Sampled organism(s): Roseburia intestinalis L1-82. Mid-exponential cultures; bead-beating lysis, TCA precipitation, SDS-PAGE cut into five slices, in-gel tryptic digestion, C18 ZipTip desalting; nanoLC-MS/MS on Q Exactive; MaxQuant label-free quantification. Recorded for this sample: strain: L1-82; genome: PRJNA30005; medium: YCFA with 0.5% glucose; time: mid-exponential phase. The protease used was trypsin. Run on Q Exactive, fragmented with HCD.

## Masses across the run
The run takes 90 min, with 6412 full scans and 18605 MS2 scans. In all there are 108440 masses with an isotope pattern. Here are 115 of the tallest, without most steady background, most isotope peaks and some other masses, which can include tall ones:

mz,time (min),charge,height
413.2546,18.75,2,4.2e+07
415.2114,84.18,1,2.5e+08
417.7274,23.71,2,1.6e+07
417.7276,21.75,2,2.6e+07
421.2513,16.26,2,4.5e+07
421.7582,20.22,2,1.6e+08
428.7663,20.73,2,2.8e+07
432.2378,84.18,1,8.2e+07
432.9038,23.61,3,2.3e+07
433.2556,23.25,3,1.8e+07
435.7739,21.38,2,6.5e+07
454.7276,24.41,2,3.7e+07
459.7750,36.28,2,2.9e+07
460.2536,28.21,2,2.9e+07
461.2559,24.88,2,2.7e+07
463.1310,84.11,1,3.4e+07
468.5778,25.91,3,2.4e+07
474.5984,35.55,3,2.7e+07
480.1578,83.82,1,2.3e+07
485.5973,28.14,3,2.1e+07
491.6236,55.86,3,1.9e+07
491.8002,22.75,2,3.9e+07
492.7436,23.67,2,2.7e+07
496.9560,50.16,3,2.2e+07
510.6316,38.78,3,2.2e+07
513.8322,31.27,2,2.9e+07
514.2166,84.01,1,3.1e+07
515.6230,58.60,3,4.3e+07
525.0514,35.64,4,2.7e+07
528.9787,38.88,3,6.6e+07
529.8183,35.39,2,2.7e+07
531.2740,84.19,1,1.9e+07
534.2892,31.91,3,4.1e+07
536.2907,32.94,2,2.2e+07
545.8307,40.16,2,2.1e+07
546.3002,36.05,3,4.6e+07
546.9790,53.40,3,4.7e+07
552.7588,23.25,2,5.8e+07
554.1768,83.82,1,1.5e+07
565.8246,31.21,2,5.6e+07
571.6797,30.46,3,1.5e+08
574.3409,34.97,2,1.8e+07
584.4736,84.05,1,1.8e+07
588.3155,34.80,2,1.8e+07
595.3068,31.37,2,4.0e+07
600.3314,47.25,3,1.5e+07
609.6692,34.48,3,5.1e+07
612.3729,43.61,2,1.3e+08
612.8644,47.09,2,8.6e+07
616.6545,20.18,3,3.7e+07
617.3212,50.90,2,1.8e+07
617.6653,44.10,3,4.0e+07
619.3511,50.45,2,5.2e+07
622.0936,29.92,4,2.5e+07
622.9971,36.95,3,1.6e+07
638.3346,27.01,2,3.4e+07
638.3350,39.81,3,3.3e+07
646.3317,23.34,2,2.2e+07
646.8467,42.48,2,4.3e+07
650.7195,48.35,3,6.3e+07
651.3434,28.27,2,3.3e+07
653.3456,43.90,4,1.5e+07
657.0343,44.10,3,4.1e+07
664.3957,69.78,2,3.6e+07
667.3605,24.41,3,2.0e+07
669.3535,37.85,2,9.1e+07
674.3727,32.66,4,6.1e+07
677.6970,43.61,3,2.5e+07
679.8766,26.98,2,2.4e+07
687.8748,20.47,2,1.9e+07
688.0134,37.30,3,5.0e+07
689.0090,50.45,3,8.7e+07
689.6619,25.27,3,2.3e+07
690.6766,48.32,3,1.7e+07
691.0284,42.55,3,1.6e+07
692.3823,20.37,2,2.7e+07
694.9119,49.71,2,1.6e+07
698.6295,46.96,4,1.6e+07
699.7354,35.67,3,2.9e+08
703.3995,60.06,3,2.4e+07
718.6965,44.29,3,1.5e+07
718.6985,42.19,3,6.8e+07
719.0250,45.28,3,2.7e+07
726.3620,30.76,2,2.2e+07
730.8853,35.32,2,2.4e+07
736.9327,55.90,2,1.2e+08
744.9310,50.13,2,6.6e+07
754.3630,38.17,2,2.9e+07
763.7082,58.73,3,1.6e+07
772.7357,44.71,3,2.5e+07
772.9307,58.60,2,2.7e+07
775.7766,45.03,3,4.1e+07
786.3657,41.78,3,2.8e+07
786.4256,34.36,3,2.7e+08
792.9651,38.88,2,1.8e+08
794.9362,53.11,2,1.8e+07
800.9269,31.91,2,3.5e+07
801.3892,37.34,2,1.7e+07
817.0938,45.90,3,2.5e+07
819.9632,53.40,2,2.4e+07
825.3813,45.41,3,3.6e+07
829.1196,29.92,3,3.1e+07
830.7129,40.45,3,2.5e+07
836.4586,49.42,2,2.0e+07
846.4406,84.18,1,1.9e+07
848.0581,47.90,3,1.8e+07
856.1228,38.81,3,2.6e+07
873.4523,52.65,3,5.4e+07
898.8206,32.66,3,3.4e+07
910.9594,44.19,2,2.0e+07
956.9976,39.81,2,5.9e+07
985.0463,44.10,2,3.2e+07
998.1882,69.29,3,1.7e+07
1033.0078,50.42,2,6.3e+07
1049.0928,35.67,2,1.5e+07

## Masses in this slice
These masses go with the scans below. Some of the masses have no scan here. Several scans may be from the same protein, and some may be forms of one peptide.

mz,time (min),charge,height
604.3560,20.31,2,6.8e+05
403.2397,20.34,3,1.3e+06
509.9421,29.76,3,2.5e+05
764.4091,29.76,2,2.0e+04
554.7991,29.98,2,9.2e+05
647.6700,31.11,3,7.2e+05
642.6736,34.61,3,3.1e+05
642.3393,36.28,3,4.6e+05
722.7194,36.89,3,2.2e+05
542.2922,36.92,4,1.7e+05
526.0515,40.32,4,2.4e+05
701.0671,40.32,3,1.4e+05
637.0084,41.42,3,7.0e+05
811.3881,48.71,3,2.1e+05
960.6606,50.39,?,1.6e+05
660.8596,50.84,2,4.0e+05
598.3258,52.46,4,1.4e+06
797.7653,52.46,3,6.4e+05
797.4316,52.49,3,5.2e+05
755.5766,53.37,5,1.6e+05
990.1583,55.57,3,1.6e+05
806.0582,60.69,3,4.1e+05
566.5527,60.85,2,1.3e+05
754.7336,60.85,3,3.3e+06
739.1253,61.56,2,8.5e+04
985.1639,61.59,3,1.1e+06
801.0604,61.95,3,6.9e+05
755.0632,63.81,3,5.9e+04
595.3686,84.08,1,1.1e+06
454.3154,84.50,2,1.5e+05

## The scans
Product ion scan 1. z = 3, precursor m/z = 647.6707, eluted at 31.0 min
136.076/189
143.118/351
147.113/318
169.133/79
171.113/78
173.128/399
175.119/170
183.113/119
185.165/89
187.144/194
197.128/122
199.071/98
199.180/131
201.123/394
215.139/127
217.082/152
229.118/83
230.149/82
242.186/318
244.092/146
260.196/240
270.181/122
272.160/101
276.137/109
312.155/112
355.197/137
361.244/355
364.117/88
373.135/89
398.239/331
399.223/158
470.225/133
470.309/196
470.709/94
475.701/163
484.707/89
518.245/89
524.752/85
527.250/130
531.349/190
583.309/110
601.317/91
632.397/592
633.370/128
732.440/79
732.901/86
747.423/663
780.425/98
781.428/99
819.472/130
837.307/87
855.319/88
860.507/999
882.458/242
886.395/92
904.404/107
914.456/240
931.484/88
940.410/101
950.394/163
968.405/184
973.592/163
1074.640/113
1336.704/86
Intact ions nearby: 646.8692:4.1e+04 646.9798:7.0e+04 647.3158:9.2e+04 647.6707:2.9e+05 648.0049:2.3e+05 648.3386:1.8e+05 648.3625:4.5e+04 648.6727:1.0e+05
Labelled peaks:
int(GL-CO) 143.118
y_1 147.113
int(GL) 171.113
a_2 173.128
b_2-H2O 183.113
int(TI-CO) 187.144
int(TI-H2O) 197.128
int(SE-H2O) 199.071
b_2 201.123
int(TI) 215.139
int(SE) 217.082
int(LD) 229.118
y_2-H2O 242.186
y_2 260.196
int(TGL) 272.160
int(M[+15.9949]K) 276.137
b_3-H2O 312.155
y_3 361.244
int(SEM[+15.9949]) 364.117
b_8-H2O(2+) 475.701
b_8(2+) 484.707
y_5 531.349
y_6 632.397
y_13(2+) 732.901
y_7 747.423
y_8 860.507
y_16-CH4SO(2+) 882.458
b_8-CH4SO 904.404
y_16(2+) 914.456
a_8 940.410
b_8-H2O 950.394
b_8 968.405
y_9 973.592
y_10 1074.640
y_12 1336.704
Plausible peptides:
#1 ISEM[+15.9949]KDM[+15.9949]TILDTGLTIK (0.99)
From: Metallo-beta-lactamase domain protein (ROSINTL182_06606, C7G9M7)

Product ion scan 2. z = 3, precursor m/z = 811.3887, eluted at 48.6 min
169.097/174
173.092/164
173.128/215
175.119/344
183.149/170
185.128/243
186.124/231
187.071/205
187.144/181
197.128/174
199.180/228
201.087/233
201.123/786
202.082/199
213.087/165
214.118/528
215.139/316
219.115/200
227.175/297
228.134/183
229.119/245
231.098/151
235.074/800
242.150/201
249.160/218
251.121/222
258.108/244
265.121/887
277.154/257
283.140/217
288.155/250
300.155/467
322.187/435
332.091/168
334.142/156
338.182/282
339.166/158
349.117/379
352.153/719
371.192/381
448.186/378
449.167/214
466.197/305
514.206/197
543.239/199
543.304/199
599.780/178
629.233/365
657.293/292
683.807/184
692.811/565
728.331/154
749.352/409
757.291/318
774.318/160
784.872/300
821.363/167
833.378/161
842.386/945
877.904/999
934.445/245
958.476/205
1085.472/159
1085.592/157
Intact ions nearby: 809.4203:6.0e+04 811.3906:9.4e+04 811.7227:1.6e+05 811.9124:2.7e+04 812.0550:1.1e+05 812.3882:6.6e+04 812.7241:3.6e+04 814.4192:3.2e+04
Labelled peaks:
int(AE-CO) 173.092
int(AL) 185.128
int(VN-CO) 186.124
int(AD) 187.071
int(AE) 201.087
y_2-CH4SO 201.123
int(NS) 202.082
b_4-H2O(2+) 213.087
int(VN) 214.118
int(LD) 229.119
int(SM[+15.9949]) 235.074
int(ADA) 258.108
y_2 265.121
y_3-CH4SO 288.155
int(LDA) 300.155
y_3-H2O 334.142
int(NSM[+15.9949]) 349.117
y_3 352.153
int(DALA) 371.192
y_4-H2O 448.186
y_4-NH3 449.167
y_4 466.197
b_5 514.206
b_10(2+) 543.239
b_11(2+) 599.780
b_6 629.233
b_12(2+) 657.293
b_13-H2O(2+) 683.807
b_13(2+) 692.811
b_14(2+) 749.352
b_7 757.291
b_15(2+) 784.872
b_16-H2O(2+) 833.378
b_16(2+) 842.386
b_17(2+) 877.904
b_18(2+) 934.445
b_10 1085.472
Plausible peptides:
#1 SAM[+15.9949]HADQKAELDALADAIVNSM[+15.9949]V (0.99)
From: Metallo-beta-lactamase domain protein (ROSINTL182_06606, C7G9M7)

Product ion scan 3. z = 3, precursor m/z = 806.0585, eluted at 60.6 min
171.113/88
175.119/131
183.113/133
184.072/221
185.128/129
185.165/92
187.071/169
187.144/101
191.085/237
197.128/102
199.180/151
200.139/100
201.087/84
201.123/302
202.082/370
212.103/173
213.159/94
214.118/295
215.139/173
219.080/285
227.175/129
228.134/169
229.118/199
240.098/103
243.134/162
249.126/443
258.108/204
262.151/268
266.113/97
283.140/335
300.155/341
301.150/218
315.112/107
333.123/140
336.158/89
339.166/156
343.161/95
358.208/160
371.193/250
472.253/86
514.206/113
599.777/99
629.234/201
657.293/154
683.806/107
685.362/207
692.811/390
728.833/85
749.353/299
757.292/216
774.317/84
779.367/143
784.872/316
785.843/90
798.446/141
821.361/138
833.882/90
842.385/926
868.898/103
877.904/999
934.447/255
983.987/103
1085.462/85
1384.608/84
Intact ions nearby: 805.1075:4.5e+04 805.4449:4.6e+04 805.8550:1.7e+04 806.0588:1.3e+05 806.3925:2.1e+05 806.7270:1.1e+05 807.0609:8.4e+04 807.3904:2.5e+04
Relative to scan 2, this peptide measures about 15.99 Da lighter. Recurring here: scan 2's b_11(2+), b_12(2+), b_13(2+), b_14(2+), b_15(2+), b_16(2+), b_17(2+) and b_18(2+). Shifted by that mass: that scan's y_2 to 249.126, y_3 to 336.158.
Labelled peaks:
int(NS-H2O) 184.072
int(AL) 185.128
int(IV-CO) 185.165
int(AD) 187.071
int(AM[+15.9949]-CO) 191.085
int(KA) 200.139
int(AE) 201.087
int(LD-CO) 201.123
int(NS) 202.082
int(IV) 213.159
int(VN) 214.118
int(EL-CO) 215.139
int(AM[+15.9949]) 219.080
int(LD) 229.118
int(EL) 243.134
y_2 249.126
int(ADA) 258.108
int(VNS-H2O) 283.140
int(LDA) 300.155
int(VNS) 301.150
int(NSM-H2O) 315.112
int(NSM) 333.123
y_3 336.158
int(DALA) 371.193
b_5 514.206
b_11(2+) 599.777
b_6 629.234
b_12(2+) 657.293
b_13-H2O(2+) 683.806
b_13(2+) 692.811
b_14(2+) 749.353
b_7 757.292
b_15(2+) 784.872
b_16(2+) 842.385
b_17-H2O(2+) 868.898
b_17(2+) 877.904
b_18(2+) 934.447
b_19(2+) 983.987
b_10 1085.462
b_13 1384.608
Plausible peptides:
#1 SAM[+15.9949]HADQKAELDALADAIVNSMV (0.99)
From: Metallo-beta-lactamase domain protein (ROSINTL182_06606, C7G9M7)

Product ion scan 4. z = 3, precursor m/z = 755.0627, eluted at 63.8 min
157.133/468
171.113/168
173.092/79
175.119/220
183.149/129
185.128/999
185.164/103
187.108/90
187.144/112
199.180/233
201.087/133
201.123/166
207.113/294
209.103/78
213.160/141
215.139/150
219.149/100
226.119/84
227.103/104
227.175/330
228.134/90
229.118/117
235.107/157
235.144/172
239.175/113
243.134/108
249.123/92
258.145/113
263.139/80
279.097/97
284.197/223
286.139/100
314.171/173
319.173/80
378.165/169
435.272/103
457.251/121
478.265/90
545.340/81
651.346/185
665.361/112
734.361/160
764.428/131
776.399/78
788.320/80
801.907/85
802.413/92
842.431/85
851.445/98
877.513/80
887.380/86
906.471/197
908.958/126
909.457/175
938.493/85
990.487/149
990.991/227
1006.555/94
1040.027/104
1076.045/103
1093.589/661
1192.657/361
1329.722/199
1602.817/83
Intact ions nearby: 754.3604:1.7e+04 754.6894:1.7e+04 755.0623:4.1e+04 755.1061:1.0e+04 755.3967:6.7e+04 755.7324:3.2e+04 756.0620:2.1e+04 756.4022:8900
Labelled peaks:
a_2 157.133
int(AV) 171.113
y_1 175.119
b_2 185.128
int(VS) 187.108
int(LI-CO) 199.180
int(IS) 201.123
int(AH) 209.103
int(EL-CO) 215.139
int(LI) 227.175
int(VY-CO) 235.144
int(EL) 243.134
int(VY) 263.139
int(YD) 279.097
b_3 284.197
int(VYD) 378.165
y_3 435.272
y_5 651.346
y_11(2+) 665.361
y_6 764.428
y_14(2+) 801.907
y_14(2+)+i 802.413
y_15-H2O(2+) 842.431
y_15(2+) 851.445
y_7 877.513
y_16(2+) 908.958
y_16(2+)+i 909.457
y_17(2+) 990.487
y_17(2+)+i 990.991
y_8 1006.555
y_18(2+) 1040.027
y_9 1093.589
y_10 1192.657
y_11 1329.722
y_14 1602.817
Plausible peptides:
#1 IAVYDVSN[+0.9840]AHVSELISEIFR (0.95)
From: Metallo-beta-lactamase domain protein (ROSINTL182_06606, C7G9M7)

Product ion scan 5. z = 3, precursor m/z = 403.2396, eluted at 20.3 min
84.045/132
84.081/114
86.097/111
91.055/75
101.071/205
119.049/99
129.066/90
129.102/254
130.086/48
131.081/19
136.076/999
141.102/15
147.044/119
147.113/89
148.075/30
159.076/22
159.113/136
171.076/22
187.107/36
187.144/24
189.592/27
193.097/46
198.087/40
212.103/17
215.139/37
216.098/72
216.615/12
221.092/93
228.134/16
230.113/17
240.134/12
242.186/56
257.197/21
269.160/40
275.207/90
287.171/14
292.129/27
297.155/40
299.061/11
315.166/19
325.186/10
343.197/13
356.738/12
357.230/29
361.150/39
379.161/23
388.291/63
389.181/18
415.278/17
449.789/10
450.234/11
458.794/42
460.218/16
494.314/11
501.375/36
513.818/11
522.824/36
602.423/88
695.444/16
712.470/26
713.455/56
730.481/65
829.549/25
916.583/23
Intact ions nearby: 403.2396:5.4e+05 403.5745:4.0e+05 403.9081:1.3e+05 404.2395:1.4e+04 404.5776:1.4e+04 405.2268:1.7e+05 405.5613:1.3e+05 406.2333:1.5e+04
Labelled peaks:
immonium Q-NH3 84.045
immonium K-NH3 84.081
immonium L/I 86.097
immonium Q 101.071
int(GA) 129.066
y_1-H2O 129.102
y_1-NH3 130.086
int(AS-CO) 131.081
immonium Y 136.076
y_1 147.113
int(AS) 159.076
int(SV-CO) 159.113
int(SV) 187.107
int(TL-CO) 187.144
a_2 193.097
int(GAS-H2O) 198.087
int(QT-H2O) 212.103
int(TL) 215.139
int(GAS) 216.098
b_2 221.092
int(VQ) 228.134
int(QT) 230.113
int(LK) 242.186
y_2-H2O 257.197
y_2 275.207
b_3 292.129
int(SVQ-H2O) 297.155
int(SVQ) 315.166
int(QTL-H2O) 325.186
int(QTL) 343.197
y_6-H2O(2+) 356.738
y_6-NH3(2+) 357.230
b_4-H2O 361.150
b_4 379.161
y_3 388.291
y_7(2+) 415.278
y_8-H2O(2+) 449.789
y_8(2+) 458.794
b_5-H2O 460.218
y_9(2+) 494.314
y_4 501.375
y_10-H2O(2+) 513.818
y_10(2+) 522.824
y_5 602.423
y_6-H2O 712.470
y_6-NH3 713.455
y_6 730.481
y_7 829.549
y_8 916.583
Plausible peptides:
#1 YGASVQTLLKK (0.99)
From: Metallo-beta-lactamase domain protein (ROSINTL182_06606, C7G9M7)

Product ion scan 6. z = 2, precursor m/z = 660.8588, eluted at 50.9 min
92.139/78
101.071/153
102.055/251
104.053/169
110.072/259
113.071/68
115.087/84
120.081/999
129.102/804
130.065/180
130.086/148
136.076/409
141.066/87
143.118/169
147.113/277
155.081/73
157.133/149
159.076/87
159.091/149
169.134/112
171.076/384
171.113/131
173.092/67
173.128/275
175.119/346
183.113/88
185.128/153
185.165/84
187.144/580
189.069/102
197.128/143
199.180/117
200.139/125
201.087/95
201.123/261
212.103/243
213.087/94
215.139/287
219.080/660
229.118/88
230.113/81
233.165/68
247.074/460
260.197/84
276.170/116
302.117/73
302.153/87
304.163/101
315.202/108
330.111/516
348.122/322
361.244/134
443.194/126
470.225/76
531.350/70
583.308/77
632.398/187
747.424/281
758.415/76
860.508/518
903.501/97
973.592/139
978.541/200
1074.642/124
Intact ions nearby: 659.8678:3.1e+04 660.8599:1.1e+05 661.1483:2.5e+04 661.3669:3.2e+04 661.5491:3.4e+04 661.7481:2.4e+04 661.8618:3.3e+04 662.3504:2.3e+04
Against scan 1, this peptide measures about 620.29 Da lighter. Shared peaks include that scan's y_2, y_3, y_5, y_6, y_7, y_8, y_9 and y_10. Shifted by that mass: that scan's b_8 to 348.122 (b_3 here).
Labelled peaks:
immonium M 104.053
y_1-H2O 129.102
y_1-NH3 130.086
y_1 147.113
a_2 219.080
b_2 247.074
y_2 260.197
b_3-H2O 330.111
b_3 348.122
y_3 361.244
b_4-H2O 443.194
y_5 531.350
y_6 632.398
y_7 747.424
y_8 860.508
y_9 973.592
y_10 1074.642
Plausible peptides:
#1 DMTILDTGLTIK (0.99)
From: Metallo-beta-lactamase domain protein (ROSINTL182_06606, C7G9M7)

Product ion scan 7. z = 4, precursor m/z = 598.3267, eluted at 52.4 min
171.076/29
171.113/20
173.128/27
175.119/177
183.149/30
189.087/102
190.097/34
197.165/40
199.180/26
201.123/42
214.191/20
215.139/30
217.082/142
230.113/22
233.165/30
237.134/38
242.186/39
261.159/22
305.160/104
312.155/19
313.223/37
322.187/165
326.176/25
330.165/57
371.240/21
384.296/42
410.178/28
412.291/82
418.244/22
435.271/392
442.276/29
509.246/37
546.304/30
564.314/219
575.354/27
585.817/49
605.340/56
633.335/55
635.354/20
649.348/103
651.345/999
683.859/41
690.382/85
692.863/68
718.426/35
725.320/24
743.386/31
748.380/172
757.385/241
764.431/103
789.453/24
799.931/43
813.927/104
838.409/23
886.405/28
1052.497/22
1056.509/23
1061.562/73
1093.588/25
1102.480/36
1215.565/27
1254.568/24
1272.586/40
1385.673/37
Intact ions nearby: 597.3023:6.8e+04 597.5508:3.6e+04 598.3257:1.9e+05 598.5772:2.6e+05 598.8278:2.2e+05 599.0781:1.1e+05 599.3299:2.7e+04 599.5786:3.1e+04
Against scan 4, this peptide measures about 127.11 Da heavier. The peaks in common include that scan's y_1, y_3, y_5, y_6 and y_9.
Labelled peaks:
int(AV) 171.113
int(IS-CO) 173.128
y_1 175.119
int(SE-CO) 189.087
int(IS) 201.123
a_2 214.191
int(SE) 217.082
int(IF-CO) 233.165
int(HV) 237.134
b_2 242.186
int(IF) 261.159
y_2-NH3 305.160
int(SEL-H2O) 312.155
b_3 313.223
y_2 322.187
y_5(2+) 326.176
int(SEL) 330.165
a_4 384.296
int(SNAH) 410.178
b_4 412.291
y_3-NH3 418.244
y_3 435.271
y_4-H2O 546.304
y_4 564.314
b_5 575.354
y_5-H2O 633.335
b_12(2+) 649.348
y_5 651.345
b_13-H2O(2+) 683.859
b_6 690.382
b_13(2+) 692.863
b_14-H2O(2+) 748.380
b_14(2+) 757.385
y_6 764.431
b_7 789.453
b_15(2+) 813.927
b_10 1061.562
y_9 1093.588
Plausible peptides:
#1 KIAVYDVSNAHVSELISEIFR (0.99)
From: Metallo-beta-lactamase domain protein (ROSINTL182_06606, C7G9M7)

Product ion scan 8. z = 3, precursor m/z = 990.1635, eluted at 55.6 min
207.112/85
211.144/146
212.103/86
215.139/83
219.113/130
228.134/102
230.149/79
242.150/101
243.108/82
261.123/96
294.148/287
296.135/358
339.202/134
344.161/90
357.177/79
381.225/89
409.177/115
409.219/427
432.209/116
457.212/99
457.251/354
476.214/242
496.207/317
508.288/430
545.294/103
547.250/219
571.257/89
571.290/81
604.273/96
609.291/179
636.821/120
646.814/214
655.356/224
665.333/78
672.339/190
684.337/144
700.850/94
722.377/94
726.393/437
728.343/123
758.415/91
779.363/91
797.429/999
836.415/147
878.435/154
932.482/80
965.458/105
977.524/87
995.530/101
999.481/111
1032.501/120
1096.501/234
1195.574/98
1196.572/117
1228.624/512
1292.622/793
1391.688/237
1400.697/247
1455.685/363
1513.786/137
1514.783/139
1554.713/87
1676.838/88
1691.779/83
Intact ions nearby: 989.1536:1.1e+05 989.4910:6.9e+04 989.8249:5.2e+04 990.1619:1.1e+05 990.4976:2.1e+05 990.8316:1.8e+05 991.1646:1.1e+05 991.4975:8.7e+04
Labelled peaks:
int(FA) 219.113
int(NL) 228.134
y_2-CH4SO 230.149
int(AGI) 242.150
int(NAG) 243.108
int(YP) 261.123
y_2 294.148
b_3 296.135
int(ENL) 357.177
a_4 381.225
y_3 409.177
b_4 409.219
y_4-CH4SO 432.209
int(PVME) 457.212
int(PTYN) 476.214
y_4 496.207
b_5 508.288
y_5-CH4SO 545.294
int(PTYNA) 547.250
int(PVMEN) 571.257
int(PTYNAG) 604.273
y_5 609.291
b_12(2+) 636.821
y_11(2+) 646.814
b_6 655.356
b_13(2+) 672.339
int(PVMENL) 684.337
b_14(2+) 700.850
y_6 722.377
b_7 726.393
y_12(2+) 728.343
b_8 797.429
y_7 836.415
y_8 965.458
b_10-H2O 977.524
b_10 995.530
y_9-CH4SO 1032.501
y_9 1096.501
y_10 1195.574
y_10+i 1196.572
b_23-NH3(2+) 1228.624
y_11 1292.622
y_12-CH4SO 1391.688
b_14 1400.697
y_12 1455.685
b_15 1513.786
b_15+i 1514.783
b_16 1676.838
Plausible peptides:
#1 ASHLVFAAPTYNAGIYPVMENLLSDM[+15.9949]K (0.99)
From: Metallo-beta-lactamase domain protein (ROSINTL182_06606, C7G9M7)

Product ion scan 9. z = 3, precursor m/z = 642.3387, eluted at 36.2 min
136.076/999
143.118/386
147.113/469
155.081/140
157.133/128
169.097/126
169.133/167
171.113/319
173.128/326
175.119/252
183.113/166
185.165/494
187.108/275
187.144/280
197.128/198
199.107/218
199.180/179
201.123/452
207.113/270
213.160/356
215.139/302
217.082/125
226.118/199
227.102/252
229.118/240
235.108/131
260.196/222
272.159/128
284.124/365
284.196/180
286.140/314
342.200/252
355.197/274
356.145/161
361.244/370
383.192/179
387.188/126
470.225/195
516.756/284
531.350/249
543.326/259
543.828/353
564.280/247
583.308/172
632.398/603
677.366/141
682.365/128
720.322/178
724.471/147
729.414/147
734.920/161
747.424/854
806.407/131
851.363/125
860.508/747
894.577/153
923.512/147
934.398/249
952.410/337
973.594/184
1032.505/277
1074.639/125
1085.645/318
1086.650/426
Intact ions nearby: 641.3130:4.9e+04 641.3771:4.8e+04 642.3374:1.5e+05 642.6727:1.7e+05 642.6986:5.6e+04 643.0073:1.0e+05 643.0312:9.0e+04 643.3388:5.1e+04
Relative to scan 1, the neutral mass is about 16.00 Da lighter. Recurring here: that scan's y_2, y_3, y_5, y_6, y_7, y_8, y_9 and y_10. Moved by the same mass: scan 1's b_8 to 952.410.
Labelled peaks:
y_1 147.113
a_2 173.128
b_2-H2O 183.113
b_2 201.123
y_2 260.196
int(TGL) 272.159
int(ILD) 342.200
y_3 361.244
int(LDTG) 387.188
y_5 531.350
y_6 632.398
b_6 720.322
y_7-H2O 729.414
y_7 747.424
b_7 851.363
y_8 860.508
b_8-H2O 934.398
b_8 952.410
y_9 973.594
y_10 1074.639
Plausible peptides:
#1 ISEM[+15.9949]KDMTILDTGLTIK (0.95)
From: Metallo-beta-lactamase domain protein (ROSINTL182_06606, C7G9M7)

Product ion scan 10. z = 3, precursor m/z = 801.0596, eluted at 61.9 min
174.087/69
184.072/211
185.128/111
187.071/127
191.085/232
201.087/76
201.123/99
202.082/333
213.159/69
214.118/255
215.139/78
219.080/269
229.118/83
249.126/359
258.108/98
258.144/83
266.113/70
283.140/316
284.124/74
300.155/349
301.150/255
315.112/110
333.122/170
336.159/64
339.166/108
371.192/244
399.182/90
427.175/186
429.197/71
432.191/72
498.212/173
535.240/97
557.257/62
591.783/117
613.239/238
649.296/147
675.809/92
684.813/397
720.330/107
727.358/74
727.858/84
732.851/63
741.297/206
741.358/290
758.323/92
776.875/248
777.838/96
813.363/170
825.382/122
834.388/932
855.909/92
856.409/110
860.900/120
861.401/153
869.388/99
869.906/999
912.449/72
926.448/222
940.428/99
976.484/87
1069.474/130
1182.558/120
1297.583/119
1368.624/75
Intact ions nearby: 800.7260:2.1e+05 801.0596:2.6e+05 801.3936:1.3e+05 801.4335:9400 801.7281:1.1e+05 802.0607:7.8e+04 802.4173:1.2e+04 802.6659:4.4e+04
Labelled peaks:
int(NS-CO) 174.087
int(NS-H2O) 184.072
int(AL) 185.128
int(AD) 187.071
int(SM-CO) 191.085
int(AE) 201.087
int(LD-CO) 201.123
int(NS) 202.082
int(IV) 213.159
int(VN) 214.118
int(SM) 219.080
int(LD) 229.118
y_2 249.126
int(ADA) 258.108
int(VNS-H2O) 283.140
int(LDA) 300.155
int(VNS) 301.150
int(NSM-H2O) 315.112
int(NSM) 333.122
y_3 336.159
int(DALA) 371.192
a_4 399.182
b_4 427.175
int(AELD) 429.197
y_4-H2O 432.191
b_5 498.212
b_10(2+) 535.240
b_11(2+) 591.783
b_6 613.239
b_12(2+) 649.296
b_13-H2O(2+) 675.809
b_13(2+) 684.813
b_7 741.297
b_14(2+) 741.358
b_15(2+) 776.875
b_16-H2O(2+) 825.382
b_16(2+) 834.388
b_17-H2O(2+) 860.900
b_17-NH3(2+) 861.401
b_8 869.388
b_17(2+) 869.906
b_18(2+) 926.448
b_9 940.428
b_10 1069.474
b_11 1182.558
b_12 1297.583
b_13 1368.624
Plausible peptides:
#1 SAMHADQKAELDALADAIVNSMV with an M+1 precursor (0.98)
From: Metallo-beta-lactamase domain protein (ROSINTL182_06606, C7G9M7)

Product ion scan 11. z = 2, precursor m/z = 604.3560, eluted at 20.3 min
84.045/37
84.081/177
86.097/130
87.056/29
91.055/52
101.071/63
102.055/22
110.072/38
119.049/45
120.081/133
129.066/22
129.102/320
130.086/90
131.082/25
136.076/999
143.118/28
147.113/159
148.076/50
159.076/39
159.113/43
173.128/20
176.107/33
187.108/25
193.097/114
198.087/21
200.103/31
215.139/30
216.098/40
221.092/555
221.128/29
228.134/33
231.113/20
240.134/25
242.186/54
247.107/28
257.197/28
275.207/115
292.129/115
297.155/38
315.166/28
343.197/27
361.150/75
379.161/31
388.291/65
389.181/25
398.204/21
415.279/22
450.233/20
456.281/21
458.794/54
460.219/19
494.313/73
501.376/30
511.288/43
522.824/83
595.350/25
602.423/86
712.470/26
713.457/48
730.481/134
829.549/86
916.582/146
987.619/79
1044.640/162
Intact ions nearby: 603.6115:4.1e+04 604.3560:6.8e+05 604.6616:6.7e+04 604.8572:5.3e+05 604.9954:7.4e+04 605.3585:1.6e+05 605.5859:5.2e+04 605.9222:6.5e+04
Same neutral mass as scan 5, at another charge and at about the same time. Shared peaks include scan 5's y_5, y_6, y_7, y_7(2+), y_8, y_8(2+), y_9(2+) and y_10(2+).
Labelled peaks:
immonium Q-NH3 84.045
immonium K-NH3 84.081
immonium L/I 86.097
immonium Q 101.071
int(GA) 129.066
y_1-H2O 129.102
y_1-NH3 130.086
int(AS-CO) 131.082
immonium Y 136.076
y_1 147.113
int(AS) 159.076
int(SV-CO) 159.113
int(SV) 187.108
a_2 193.097
int(GAS-H2O) 198.087
int(TL) 215.139
int(GAS) 216.098
b_2 221.092
int(VQ) 228.134
int(LK) 242.186
y_2-H2O 257.197
y_2 275.207
b_3 292.129
int(SVQ-H2O) 297.155
int(SVQ) 315.166
int(QTL) 343.197
b_4-H2O 361.150
b_4 379.161
y_3 388.291
y_7(2+) 415.279
int(QTLL) 456.281
y_8(2+) 458.794
b_5-H2O 460.219
y_9(2+) 494.313
y_4 501.376
y_10(2+) 522.824
parent-H2O(2+) 595.350
y_5 602.423
y_6-H2O 712.470
y_6-NH3 713.457
y_6 730.481
y_7 829.549
y_8 916.582
y_9 987.619
y_10 1044.640
Plausible peptides:
#1 YGASVQTLLKK (0.99)
From: Metallo-beta-lactamase domain protein (ROSINTL182_06606, C7G9M7)

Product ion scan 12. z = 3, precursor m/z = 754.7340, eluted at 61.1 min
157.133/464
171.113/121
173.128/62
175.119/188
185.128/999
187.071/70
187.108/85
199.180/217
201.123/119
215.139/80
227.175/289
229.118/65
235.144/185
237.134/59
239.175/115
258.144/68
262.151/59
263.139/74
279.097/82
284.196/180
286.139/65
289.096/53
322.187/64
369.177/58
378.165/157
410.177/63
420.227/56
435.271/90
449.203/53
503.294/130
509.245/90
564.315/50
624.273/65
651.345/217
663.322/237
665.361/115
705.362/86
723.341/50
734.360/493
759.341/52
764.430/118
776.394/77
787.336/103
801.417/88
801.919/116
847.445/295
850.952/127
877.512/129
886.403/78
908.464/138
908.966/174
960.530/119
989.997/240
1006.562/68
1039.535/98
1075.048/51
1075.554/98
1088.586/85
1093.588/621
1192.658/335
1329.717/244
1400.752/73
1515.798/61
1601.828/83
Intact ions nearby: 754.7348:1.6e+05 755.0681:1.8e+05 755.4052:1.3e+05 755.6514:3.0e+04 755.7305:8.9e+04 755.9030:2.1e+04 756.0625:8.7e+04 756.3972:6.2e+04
Against scan 4, the neutral mass is about 0.99 Da lighter. Shared peaks include that scan's y_5, y_6, y_7, y_8, y_9, y_10, y_11 and y_11(2+). Moved by the same mass, divided by the ion's charge: that scan's y_14 to 1601.828, y_14(2+) to 801.417, y_15(2+) to 850.952, y_16(2+) to 908.464, y_17(2+) to 989.997.
Labelled peaks:
a_2 157.133
int(AV) 171.113
int(IS-CO) 173.128
y_1 175.119
b_2 185.128
int(VS) 187.108
int(LI-CO) 199.180
int(IS) 201.123
int(LI) 227.175
int(VY-CO) 235.144
int(HV) 237.134
int(VY) 263.139
int(YD) 279.097
b_3 284.196
y_2 322.187
int(VYD) 378.165
int(SNAH) 410.177
y_3 435.271
int(AVYD) 449.203
y_4 564.315
y_5 651.345
y_11(2+) 665.361
y_6 764.430
y_14(2+) 801.417
y_14(2+)+i 801.919
y_15(2+) 850.952
y_7 877.512
y_16(2+) 908.464
y_16(2+)+i 908.966
y_17(2+) 989.997
y_8 1006.562
y_18(2+) 1039.535
y_19(2+) 1075.048
y_19(2+)+i 1075.554
y_9 1093.588
y_10 1192.658
y_11 1329.717
y_12 1400.752
y_14 1601.828
Plausible peptides:
#1 IAVYDVSNAHVSELISEIFR (0.99)
From: Metallo-beta-lactamase domain protein (ROSINTL182_06606, C7G9M7)

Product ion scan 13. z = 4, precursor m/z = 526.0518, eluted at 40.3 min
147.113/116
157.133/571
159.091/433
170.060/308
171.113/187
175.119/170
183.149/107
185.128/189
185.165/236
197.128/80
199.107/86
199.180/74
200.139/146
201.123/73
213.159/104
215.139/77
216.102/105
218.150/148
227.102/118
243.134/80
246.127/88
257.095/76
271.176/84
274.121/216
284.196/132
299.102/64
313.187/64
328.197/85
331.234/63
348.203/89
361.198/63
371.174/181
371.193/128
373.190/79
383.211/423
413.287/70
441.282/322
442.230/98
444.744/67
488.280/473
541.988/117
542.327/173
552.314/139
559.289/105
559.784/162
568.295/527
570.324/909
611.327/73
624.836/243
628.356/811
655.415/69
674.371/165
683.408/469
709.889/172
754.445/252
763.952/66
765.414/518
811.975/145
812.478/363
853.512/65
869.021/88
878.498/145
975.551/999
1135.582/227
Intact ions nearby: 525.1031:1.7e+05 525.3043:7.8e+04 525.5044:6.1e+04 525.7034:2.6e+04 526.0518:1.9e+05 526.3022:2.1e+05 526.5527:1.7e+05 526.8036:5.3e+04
Labelled peaks:
int(IA-CO) 157.133
immonium W 159.091
int(GL) 171.113
y_1 175.119
int(IA) 185.128
int(VI-CO) 185.165
b_2 200.139
int(VI) 213.159
int(LE-CO) 215.139
int(LE) 243.134
int(IC[+57.0215]-CO) 246.127
b_3 271.176
int(IC[+57.0215]) 274.121
int(IAV) 284.196
int(AAGL) 313.187
b_4 328.197
int(PLH) 348.203
y_2 361.198
int(IC[+57.0215]P) 371.174
int(AGLE) 371.193
int(VIC[+57.0215]) 373.190
y_6(2+) 383.211
a_5 413.287
b_5 441.282
y_8(2+) 488.280
a_6 542.327
b_6-H2O 552.314
y_9-NH3(2+) 559.784
y_9(2+) 568.295
b_6 570.324
y_5-NH3 611.327
y_10(2+) 624.836
y_5 628.356
a_7 655.415
y_11(2+) 674.371
b_7 683.408
y_12(2+) 709.889
b_8 754.445
y_6 765.414
b_9 853.512
y_7 878.498
y_8 975.551
y_9 1135.582
Plausible peptides:
#1 KAAGLEIAVIC[+57.0215]PLHGPIWR (0.99)
From: Metallo-beta-lactamase domain protein (ROSINTL182_06606, C7G9M7)

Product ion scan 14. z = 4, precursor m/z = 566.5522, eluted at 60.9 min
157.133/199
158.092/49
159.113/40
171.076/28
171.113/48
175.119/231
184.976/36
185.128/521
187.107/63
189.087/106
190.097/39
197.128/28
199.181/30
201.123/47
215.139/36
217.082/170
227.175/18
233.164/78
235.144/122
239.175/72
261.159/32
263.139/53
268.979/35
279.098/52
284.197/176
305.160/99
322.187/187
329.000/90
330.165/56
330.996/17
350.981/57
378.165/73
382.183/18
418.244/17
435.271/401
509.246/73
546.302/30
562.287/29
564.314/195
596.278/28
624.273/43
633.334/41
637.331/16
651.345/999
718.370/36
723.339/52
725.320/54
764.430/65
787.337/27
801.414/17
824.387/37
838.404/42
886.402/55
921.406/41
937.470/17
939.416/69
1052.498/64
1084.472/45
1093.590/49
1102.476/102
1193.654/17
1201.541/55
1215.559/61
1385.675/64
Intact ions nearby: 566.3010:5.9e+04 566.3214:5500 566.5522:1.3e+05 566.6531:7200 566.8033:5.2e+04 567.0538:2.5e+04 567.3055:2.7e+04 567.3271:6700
Labelled peaks:
a_2 157.133
y_1-NH3 158.092
int(VS-CO) 159.113
int(AV) 171.113
y_1 175.119
b_2 185.128
int(VS) 187.107
int(SE-CO) 189.087
int(LI-CO) 199.181
int(IS) 201.123
int(SE) 217.082
int(LI) 227.175
int(IF-CO) 233.164
int(VY-CO) 235.144
int(IF) 261.159
int(VY) 263.139
int(YD) 279.098
b_3 284.197
y_2-NH3 305.160
y_2 322.187
int(SEL) 330.165
int(VYD) 378.165
y_3-NH3 418.244
y_3 435.271
y_4-H2O 546.302
b_5 562.287
y_4 564.314
y_5-H2O 633.334
y_5 651.345
y_6 764.430
y_14(2+) 801.414
y_9 1093.590
b_13 1385.675
Plausible peptides:
#1 IAVYDVSNAHVSELISEIFR with an M+1 precursor (0.99)
From: Metallo-beta-lactamase domain protein (ROSINTL182_06606, C7G9M7)

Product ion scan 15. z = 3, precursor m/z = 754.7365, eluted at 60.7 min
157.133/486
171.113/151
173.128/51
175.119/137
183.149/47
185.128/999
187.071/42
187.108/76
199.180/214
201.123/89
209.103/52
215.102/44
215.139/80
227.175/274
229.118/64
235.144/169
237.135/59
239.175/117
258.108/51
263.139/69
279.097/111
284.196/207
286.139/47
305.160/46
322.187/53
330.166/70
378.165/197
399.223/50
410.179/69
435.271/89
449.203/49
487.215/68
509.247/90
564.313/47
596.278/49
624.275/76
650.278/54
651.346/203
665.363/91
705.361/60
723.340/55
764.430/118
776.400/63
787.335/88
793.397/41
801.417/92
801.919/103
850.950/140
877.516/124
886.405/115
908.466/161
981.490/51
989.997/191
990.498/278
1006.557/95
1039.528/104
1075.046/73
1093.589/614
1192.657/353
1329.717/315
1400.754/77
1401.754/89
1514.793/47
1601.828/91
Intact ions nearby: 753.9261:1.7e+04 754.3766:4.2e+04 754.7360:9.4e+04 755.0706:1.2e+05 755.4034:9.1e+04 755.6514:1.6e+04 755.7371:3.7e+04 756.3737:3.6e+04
The same precursor as scan 12 and at about the same time. Recurring here: scan 12's y_12, y_14, y_14(2+), y_15(2+), y_16(2+), y_17(2+), y_18(2+) and y_19(2+).
Labelled peaks:
a_2 157.133
int(AV) 171.113
int(IS-CO) 173.128
y_1 175.119
b_2 185.128
int(VS) 187.108
int(LI-CO) 199.180
int(IS) 201.123
int(AH) 209.103
int(DV) 215.102
int(LI) 227.175
int(VY-CO) 235.144
int(HV) 237.135
int(VY) 263.139
int(YD) 279.097
b_3 284.196
y_2-NH3 305.160
y_2 322.187
int(SEL) 330.166
int(VYD) 378.165
int(SNAH) 410.179
y_3 435.271
int(AVYD) 449.203
y_4 564.313
y_5 651.346
y_11(2+) 665.363
y_6 764.430
y_14(2+) 801.417
y_14(2+)+i 801.919
y_15(2+) 850.950
y_7 877.516
y_16(2+) 908.466
y_17-NH3(2+) 981.490
y_17(2+) 989.997
y_17(2+)+i 990.498
y_8 1006.557
y_18(2+) 1039.528
y_19(2+) 1075.046
y_9 1093.589
y_10 1192.657
y_11 1329.717
y_12 1400.754
y_12+i 1401.754
y_13 1514.793
y_14 1601.828
Plausible peptides:
#1 IAVYDVSNAHVSELISEIFR (0.99)
From: Metallo-beta-lactamase domain protein (ROSINTL182_06606, C7G9M7)

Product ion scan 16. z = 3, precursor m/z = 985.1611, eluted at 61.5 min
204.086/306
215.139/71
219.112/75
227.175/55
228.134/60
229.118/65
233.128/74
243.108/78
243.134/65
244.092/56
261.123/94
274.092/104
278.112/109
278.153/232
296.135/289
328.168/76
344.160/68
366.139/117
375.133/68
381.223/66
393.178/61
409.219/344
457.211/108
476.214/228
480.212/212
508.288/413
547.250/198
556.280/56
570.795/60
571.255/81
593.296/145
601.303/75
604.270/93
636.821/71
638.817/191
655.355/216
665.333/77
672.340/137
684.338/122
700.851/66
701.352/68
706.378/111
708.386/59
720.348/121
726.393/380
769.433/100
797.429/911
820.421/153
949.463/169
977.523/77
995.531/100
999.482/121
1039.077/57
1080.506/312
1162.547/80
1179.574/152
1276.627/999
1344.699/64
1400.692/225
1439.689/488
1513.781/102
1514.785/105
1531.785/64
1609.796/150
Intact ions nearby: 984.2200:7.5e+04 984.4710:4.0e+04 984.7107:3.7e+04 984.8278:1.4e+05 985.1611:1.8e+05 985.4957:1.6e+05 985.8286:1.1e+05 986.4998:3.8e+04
Labelled peaks:
int(FA) 219.112
int(LL) 227.175
int(NL) 228.134
int(NAG) 243.108
int(EN) 244.092
y_2-NH3 261.123
int(YN) 278.112
y_2 278.153
b_3 296.135
int(PVM) 328.168
int(MEN) 375.133
a_4 381.223
y_3 393.178
b_4 409.219
int(PVME) 457.211
int(PTYN) 476.214
y_4 480.212
b_5 508.288
int(PTYNA) 547.250
b_11-H2O(2+) 570.795
int(PVMEN) 571.255
y_5 593.296
int(PTYNAG) 604.270
b_12(2+) 636.821
y_11(2+) 638.817
b_6 655.355
b_13(2+) 672.340
int(PVMENL) 684.338
b_14(2+) 700.851
b_14(2+)+i 701.352
y_6 706.378
b_7-H2O 708.386
y_12(2+) 720.348
b_7 726.393
a_8 769.433
b_8 797.429
y_7 820.421
y_8 949.463
b_10-H2O 977.523
b_10 995.531
y_9 1080.506
y_10-NH3 1162.547
y_10 1179.574
y_11 1276.627
b_14 1400.692
y_12 1439.689
b_15 1513.781
b_15+i 1514.785
y_14 1609.796
Plausible peptides:
#1 ASHLVFAAPTYNAGIYPVMENLLSDMK with an M+1 precursor (0.99)
From: Metallo-beta-lactamase domain protein (ROSINTL182_06606, C7G9M7)

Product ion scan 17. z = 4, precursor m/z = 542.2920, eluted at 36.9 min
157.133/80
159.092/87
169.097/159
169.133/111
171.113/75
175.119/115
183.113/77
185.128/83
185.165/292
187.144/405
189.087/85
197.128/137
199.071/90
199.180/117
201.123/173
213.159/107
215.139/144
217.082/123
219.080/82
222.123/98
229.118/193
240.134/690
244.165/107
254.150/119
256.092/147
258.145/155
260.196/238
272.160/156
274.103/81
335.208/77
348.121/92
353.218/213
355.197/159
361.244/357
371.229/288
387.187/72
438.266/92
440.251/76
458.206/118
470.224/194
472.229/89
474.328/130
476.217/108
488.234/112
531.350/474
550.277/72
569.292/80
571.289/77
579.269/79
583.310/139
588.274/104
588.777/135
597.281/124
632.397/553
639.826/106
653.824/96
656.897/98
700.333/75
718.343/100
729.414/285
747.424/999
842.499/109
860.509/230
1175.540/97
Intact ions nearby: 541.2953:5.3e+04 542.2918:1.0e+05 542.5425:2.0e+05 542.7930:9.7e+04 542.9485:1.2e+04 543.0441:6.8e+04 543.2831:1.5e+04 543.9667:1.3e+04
Against scan 6, the neutral mass is about 845.44 Da heavier. Shared peaks include scan 6's y_2, y_3, y_5, y_6, y_7 and y_8.
Labelled peaks:
int(GL) 171.113
int(IS-H2O) 183.113
int(TI-CO) 187.144
int(SE-CO) 189.087
int(TI-H2O) 197.128
int(SE-H2O) 199.071
int(IS) 201.123
int(TI) 215.139
int(SE) 217.082
int(LD) 229.118
b_2-H2O 240.134
int(TGL-H2O) 254.150
int(DTG-H2O) 256.092
b_2 258.145
y_2 260.196
int(TGL) 272.160
int(DTG) 274.103
int(SEM) 348.121
b_3-H2O 353.218
y_3 361.244
b_3 371.229
int(LDTG) 387.187
b_4-H2O 440.251
b_8-H2O(2+) 472.229
y_4 474.328
int(SEMK) 476.217
y_5 531.350
b_5-H2O 569.292
b_10-H2O(2+) 588.274
b_10-H2O(2+)+i 588.777
b_10(2+) 597.281
y_6 632.397
b_11(2+) 653.824
b_6-H2O 700.333
b_6 718.343
y_7-H2O 729.414
y_7 747.424
y_8-H2O 842.499
y_8 860.509
b_10-H2O 1175.540
Plausible peptides:
#1 EKISEMKDMTILDTGLTIK (0.99)
From: Metallo-beta-lactamase domain protein (ROSINTL182_06606, C7G9M7)

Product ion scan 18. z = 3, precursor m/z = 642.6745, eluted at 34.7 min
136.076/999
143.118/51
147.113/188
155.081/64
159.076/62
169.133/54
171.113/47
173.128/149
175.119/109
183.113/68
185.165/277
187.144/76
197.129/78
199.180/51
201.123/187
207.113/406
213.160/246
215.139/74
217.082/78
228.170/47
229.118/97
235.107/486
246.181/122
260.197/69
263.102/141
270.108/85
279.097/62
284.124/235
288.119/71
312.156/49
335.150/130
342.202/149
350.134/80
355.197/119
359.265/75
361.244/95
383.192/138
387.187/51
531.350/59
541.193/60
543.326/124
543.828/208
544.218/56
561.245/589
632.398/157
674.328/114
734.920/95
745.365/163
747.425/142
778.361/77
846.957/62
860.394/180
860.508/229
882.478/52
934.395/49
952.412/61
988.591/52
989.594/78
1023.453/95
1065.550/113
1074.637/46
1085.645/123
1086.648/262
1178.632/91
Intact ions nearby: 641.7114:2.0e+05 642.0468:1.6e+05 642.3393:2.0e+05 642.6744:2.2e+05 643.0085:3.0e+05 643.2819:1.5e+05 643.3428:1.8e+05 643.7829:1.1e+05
Labelled peaks:
y_1 147.113
a_2 173.128
b_2-H2O 183.113
b_2 201.123
y_2 260.197
b_3-H2O 312.156
y_3 361.244
y_5 531.350
y_6 632.398
y_7 747.425
y_8 860.508
b_8-H2O 934.395
b_8 952.412
y_10 1074.637
Plausible peptides:
#1 ISEMKDM[+15.9949]TILDTGLTIK with an M+1 precursor (0.65)
#2 ISEM[+15.9949]KDMTILDTGLTIK with an M+1 precursor (0.35)
The site of the modification is ambiguous.
From: Metallo-beta-lactamase domain protein (ROSINTL182_06606, C7G9M7)

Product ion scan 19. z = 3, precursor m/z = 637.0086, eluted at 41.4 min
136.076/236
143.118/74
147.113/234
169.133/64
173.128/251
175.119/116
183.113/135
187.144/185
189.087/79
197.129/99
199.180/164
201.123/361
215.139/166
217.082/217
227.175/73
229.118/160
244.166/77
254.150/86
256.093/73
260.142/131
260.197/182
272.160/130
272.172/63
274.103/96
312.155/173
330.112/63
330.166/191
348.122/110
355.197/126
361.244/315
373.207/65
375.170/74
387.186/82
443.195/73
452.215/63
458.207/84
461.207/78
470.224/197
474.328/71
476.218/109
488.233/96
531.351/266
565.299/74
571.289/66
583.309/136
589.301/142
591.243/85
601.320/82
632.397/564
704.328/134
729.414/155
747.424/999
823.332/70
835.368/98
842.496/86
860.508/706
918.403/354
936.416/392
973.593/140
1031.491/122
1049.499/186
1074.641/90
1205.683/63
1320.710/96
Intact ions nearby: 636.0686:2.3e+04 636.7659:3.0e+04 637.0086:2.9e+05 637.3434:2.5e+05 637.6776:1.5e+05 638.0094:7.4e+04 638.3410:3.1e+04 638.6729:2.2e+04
Compared with scan 9, this peptide measures about 15.99 Da lighter. The peaks in common include that scan's y_2, y_3, y_5, y_6, y_7, y_8, y_9 and y_10. Moved by the same mass: that scan's b_6 to 704.328, b_7 to 835.368, b_8 to 936.416.
Labelled peaks:
y_1 147.113
a_2 173.128
b_2-H2O 183.113
int(TI-CO) 187.144
int(SE-CO) 189.087
int(TI-H2O) 197.129
int(IL-CO) 199.180
b_2 201.123
int(TI) 215.139
int(SE) 217.082
int(IL) 227.175
int(LD) 229.118
int(TGL-H2O) 254.150
int(DTG-H2O) 256.093
int(MK) 260.142
y_2 260.197
int(TGL) 272.160
int(DTG) 274.103
b_3-H2O 312.155
int(SEM-H2O) 330.112
b_3 330.166
int(SEM) 348.122
y_3 361.244
int(TGLT) 373.207
int(MKD) 375.170
int(LDTG) 387.186
b_4-H2O 443.195
b_4 461.207
y_4 474.328
int(SEMK) 476.218
y_5 531.351
b_5-H2O 571.289
b_5 589.301
y_6 632.397
b_6 704.328
y_7-H2O 729.414
y_7 747.424
b_7 835.368
y_8-H2O 842.496
y_8 860.508
b_8-H2O 918.403
b_8 936.416
y_9 973.593
b_9-H2O 1031.491
b_9 1049.499
y_10 1074.641
y_11 1205.683
y_12 1320.710
Plausible peptides:
#1 ISEMKDMTILDTGLTIK (0.99)
From: Metallo-beta-lactamase domain protein (ROSINTL182_06606, C7G9M7)

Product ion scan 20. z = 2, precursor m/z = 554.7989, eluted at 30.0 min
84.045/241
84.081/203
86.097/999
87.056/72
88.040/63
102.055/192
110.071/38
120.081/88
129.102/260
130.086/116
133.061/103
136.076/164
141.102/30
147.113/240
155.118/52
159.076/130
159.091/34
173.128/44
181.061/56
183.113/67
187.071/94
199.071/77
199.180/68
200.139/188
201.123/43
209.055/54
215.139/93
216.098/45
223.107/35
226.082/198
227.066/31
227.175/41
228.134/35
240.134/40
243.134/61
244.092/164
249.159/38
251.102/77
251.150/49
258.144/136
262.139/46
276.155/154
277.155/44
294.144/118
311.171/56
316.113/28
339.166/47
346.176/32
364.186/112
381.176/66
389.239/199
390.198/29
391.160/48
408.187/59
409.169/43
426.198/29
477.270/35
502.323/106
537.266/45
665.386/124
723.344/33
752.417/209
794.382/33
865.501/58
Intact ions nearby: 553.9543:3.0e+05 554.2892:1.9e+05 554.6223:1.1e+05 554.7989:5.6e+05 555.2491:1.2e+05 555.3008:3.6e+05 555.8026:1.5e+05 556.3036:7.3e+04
Labelled peaks:
immonium E-H2O 84.045
immonium K-NH3 84.081
immonium L/I 86.097
immonium N 87.056
a_1 102.055
y_1-H2O 129.102
y_1-NH3 130.086
immonium Y 136.076
y_1 147.113
int(LS-CO) 173.128
int(LS-H2O) 183.113
int(IL-CO) 199.180
int(NL-CO) 200.139
int(LS) 201.123
int(LE-CO) 215.139
a_2 216.098
int(SY-CO) 223.107
b_2-H2O 226.082
b_2-NH3 227.066
int(IL) 227.175
int(NL) 228.134
int(LE) 243.134
b_2 244.092
int(YI-CO) 249.159
int(SY) 251.102
y_2-H2O 258.144
y_2 276.155
int(YI) 277.155
b_3-H2O 339.166
int(LSY-H2O) 346.176
int(LSY) 364.186
y_3 389.239
b_4-H2O 426.198
int(LSYI) 477.270
y_4 502.323
y_5 665.386
y_6 752.417
y_7 865.501
Plausible peptides:
#1 ENLSYILEK (0.99)
From: Metallo-beta-lactamase domain protein (ROSINTL182_06606, C7G9M7)

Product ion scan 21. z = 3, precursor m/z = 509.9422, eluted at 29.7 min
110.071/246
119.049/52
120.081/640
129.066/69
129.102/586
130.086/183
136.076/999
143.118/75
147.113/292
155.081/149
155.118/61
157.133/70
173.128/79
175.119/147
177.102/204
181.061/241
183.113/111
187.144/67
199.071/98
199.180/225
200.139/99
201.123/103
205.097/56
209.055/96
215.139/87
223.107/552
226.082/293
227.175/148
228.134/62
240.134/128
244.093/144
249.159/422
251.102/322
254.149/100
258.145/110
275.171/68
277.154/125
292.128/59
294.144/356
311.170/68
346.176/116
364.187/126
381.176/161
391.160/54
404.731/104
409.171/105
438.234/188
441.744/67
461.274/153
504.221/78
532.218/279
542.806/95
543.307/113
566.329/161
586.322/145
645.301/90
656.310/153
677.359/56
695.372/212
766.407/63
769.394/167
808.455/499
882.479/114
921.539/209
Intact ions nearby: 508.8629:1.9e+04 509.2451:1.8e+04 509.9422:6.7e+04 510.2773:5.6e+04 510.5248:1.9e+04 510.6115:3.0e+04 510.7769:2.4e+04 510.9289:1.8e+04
Compared with scan 20, the neutral mass is about 419.22 Da heavier. The peaks in common include scan 20's b_2 and y_1. Moved by the same mass: that scan's y_2 to 695.372 (y_5 here), y_3 to 808.455 (y_6 here), y_4 to 921.539 (y_7 here).
Labelled peaks:
y_1-H2O 129.102
y_1-NH3 130.086
immonium Y 136.076
y_1 147.113
b_2-H2O 226.082
b_2 244.093
y_2-NH3 258.145
y_2 275.171
int(LSY-H2O) 346.176
int(LSY) 364.187
y_6(2+) 404.731
y_3 438.234
y_7(2+) 461.274
y_8(2+) 542.806
y_8(2+)+i 543.307
y_4 566.329
y_9(2+) 586.322
y_5-H2O 677.359
y_5 695.372
y_6 808.455
y_7 921.539
Plausible peptides:
#1 ENLSYILEKYQK (0.99)
From: Metallo-beta-lactamase domain protein (ROSINTL182_06606, C7G9M7)

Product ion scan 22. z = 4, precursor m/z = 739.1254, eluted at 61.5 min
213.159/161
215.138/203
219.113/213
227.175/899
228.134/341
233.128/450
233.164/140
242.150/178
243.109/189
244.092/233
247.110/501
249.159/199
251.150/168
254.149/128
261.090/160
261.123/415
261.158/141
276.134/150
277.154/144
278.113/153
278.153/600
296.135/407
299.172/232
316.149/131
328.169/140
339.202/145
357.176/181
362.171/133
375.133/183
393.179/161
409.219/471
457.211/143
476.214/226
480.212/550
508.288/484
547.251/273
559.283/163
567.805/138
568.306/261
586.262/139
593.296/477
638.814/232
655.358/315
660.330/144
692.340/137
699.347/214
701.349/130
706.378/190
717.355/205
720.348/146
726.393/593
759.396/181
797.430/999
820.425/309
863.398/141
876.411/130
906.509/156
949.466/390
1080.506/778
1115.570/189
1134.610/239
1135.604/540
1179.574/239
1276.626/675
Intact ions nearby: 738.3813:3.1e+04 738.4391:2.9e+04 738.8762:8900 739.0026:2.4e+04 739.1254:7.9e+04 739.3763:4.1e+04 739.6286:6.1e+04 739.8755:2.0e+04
Labelled peaks:
int(LV) 213.159
int(FA) 219.113
int(LL) 227.175
int(NL) 228.134
int(AGI) 242.150
int(NAG) 243.109
int(EN) 244.092
int(IY-CO) 249.159
int(HL) 251.150
int(ME) 261.090
y_2-NH3 261.123
int(IY) 277.154
int(YN) 278.113
y_2 278.153
b_3 296.135
int(LSD) 316.149
int(PVM) 328.169
int(ENL) 357.176
int(PTY) 362.171
int(MEN) 375.133
y_3 393.179
b_4 409.219
int(PVME) 457.211
int(PTYN) 476.214
y_4 480.212
b_5 508.288
int(PTYNA) 547.251
y_5 593.296
y_11(2+) 638.814
b_6 655.358
b_14-NH3(2+) 692.340
y_6 706.378
y_12(2+) 720.348
b_7 726.393
b_8 797.430
y_7 820.425
y_8 949.466
y_9 1080.506
y_10 1179.574
y_11 1276.626
Plausible peptides:
#1 ASHLVFAAPTYNAGIYPVMENLLSDMK with an M+1 precursor (0.90)
#2 ASHLVFAAPTYN[+0.9840]AGIYPVMENLLSDMK (0.10)
The 1 Da shift has two readings: isotope or deamidation.
From: Metallo-beta-lactamase domain protein (ROSINTL182_06606, C7G9M7)

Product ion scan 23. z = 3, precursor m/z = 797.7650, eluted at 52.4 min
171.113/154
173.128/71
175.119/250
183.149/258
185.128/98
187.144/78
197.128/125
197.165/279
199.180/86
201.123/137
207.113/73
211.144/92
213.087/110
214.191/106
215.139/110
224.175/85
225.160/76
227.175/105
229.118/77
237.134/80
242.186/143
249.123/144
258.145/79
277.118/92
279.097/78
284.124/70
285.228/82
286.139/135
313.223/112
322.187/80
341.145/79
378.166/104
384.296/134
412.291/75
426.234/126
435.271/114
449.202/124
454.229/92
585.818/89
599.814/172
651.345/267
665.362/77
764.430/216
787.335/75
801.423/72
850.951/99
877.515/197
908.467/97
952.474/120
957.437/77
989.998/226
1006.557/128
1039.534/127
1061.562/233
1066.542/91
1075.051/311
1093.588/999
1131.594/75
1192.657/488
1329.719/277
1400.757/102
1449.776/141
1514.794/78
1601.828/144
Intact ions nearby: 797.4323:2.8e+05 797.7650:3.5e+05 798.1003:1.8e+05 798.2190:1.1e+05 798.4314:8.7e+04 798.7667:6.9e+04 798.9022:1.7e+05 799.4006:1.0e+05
Labelled peaks:
int(AV) 171.113
int(IS-CO) 173.128
y_1 175.119
int(IA) 185.128
int(LI-CO) 199.180
int(IS) 201.123
a_2 214.191
b_2-H2O 224.175
b_2-NH3 225.160
int(LI) 227.175
int(HV) 237.134
b_2 242.186
int(YD) 279.097
a_3 285.228
b_3 313.223
y_2 322.187
int(VYD) 378.166
a_4 384.296
b_4 412.291
y_3 435.271
int(AVYD) 449.202
b_11(2+) 599.814
y_5 651.345
y_11(2+) 665.362
y_6 764.430
y_14(2+) 801.423
y_15(2+) 850.951
y_7 877.515
y_16(2+) 908.467
y_17(2+) 989.998
y_8 1006.557
y_18(2+) 1039.534
b_10 1061.562
y_19-NH3(2+) 1066.542
y_19(2+) 1075.051
y_9 1093.588
y_20(2+) 1131.594
y_10 1192.657
y_11 1329.719
y_12 1400.757
y_13 1514.794
y_14 1601.828
Plausible peptides:
#1 KIAVYDVSNAHVSELISEIFR with an M+1 precursor (0.99)
From: Metallo-beta-lactamase domain protein (ROSINTL182_06606, C7G9M7)

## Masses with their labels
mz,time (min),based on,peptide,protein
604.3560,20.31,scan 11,YGASVQTLLKK,Metallo-beta-lactamase domain protein (C7G9M7)
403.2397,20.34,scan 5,YGASVQTLLKK,Metallo-beta-lactamase domain protein (C7G9M7)
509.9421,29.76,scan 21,ENLSYILEKYQK,Metallo-beta-lactamase domain protein (C7G9M7)
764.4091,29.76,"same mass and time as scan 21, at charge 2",ENLSYILEKYQK,Metallo-beta-lactamase domain protein (C7G9M7)
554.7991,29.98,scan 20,ENLSYILEK,Metallo-beta-lactamase domain protein (C7G9M7)
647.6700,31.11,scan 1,ISEM[+15.9949]KDM[+15.9949]TILDTGLTIK,Metallo-beta-lactamase domain protein (C7G9M7)
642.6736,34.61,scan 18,ISEMKDM[+15.9949]TILDTGLTIK with an M+1 precursor (site uncertain),Metallo-beta-lactamase domain protein (C7G9M7)
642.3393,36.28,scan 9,ISEM[+15.9949]KDMTILDTGLTIK,Metallo-beta-lactamase domain protein (C7G9M7)
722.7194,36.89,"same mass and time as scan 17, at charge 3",EKISEMKDMTILDTGLTIK,Metallo-beta-lactamase domain protein (C7G9M7)
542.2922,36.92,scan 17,EKISEMKDMTILDTGLTIK,Metallo-beta-lactamase domain protein (C7G9M7)
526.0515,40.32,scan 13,KAAGLEIAVIC[+57.0215]PLHGPIWR,Metallo-beta-lactamase domain protein (C7G9M7)
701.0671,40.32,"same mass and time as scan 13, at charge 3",KAAGLEIAVIC[+57.0215]PLHGPIWR,Metallo-beta-lactamase domain protein (C7G9M7)
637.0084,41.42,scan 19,ISEMKDMTILDTGLTIK,Metallo-beta-lactamase domain protein (C7G9M7)
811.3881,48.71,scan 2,SAM[+15.9949]HADQKAELDALADAIVNSM[+15.9949]V,Metallo-beta-lactamase domain protein (C7G9M7)
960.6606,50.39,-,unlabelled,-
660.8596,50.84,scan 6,DMTILDTGLTIK,Metallo-beta-lactamase domain protein (C7G9M7)
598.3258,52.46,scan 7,KIAVYDVSNAHVSELISEIFR,Metallo-beta-lactamase domain protein (C7G9M7)
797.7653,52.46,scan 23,KIAVYDVSNAHVSELISEIFR with an M+1 precursor,Metallo-beta-lactamase domain protein (C7G9M7)
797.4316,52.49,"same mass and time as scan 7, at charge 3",KIAVYDVSNAHVSELISEIFR,Metallo-beta-lactamase domain protein (C7G9M7)
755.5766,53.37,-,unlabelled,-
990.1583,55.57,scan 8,ASHLVFAAPTYNAGIYPVMENLLSDM[+15.9949]K,Metallo-beta-lactamase domain protein (C7G9M7)
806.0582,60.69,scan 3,SAM[+15.9949]HADQKAELDALADAIVNSMV,Metallo-beta-lactamase domain protein (C7G9M7)
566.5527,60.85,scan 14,IAVYDVSNAHVSELISEIFR with an M+1 precursor,Metallo-beta-lactamase domain protein (C7G9M7)
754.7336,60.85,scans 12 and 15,IAVYDVSNAHVSELISEIFR,Metallo-beta-lactamase domain protein (C7G9M7)
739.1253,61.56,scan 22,ASHLVFAAPTYNAGIYPVMENLLSDMK with an M+1 precursor,Metallo-beta-lactamase domain protein (C7G9M7)
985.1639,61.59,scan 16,ASHLVFAAPTYNAGIYPVMENLLSDMK with an M+1 precursor,Metallo-beta-lactamase domain protein (C7G9M7)
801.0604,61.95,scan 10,SAMHADQKAELDALADAIVNSMV with an M+1 precursor,Metallo-beta-lactamase domain protein (C7G9M7)
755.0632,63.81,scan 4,IAVYDVSN[+0.9840]AHVSELISEIFR,Metallo-beta-lactamase domain protein (C7G9M7)
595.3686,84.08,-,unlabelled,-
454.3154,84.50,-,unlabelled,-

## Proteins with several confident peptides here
- Scans 1, 2, 3, 4, 5, 6, 7, 8, 9, 10, 11, 12, 13, 14, 15, 16, 17, 18, 19, 20, 21, 22 and 23: 11 peptides of Metallo-beta-lactamase domain protein (ROSINTL182_06606, C7G9M7). These scans cover residues 234-274, 314-361 and 388-429 of its 429 residues.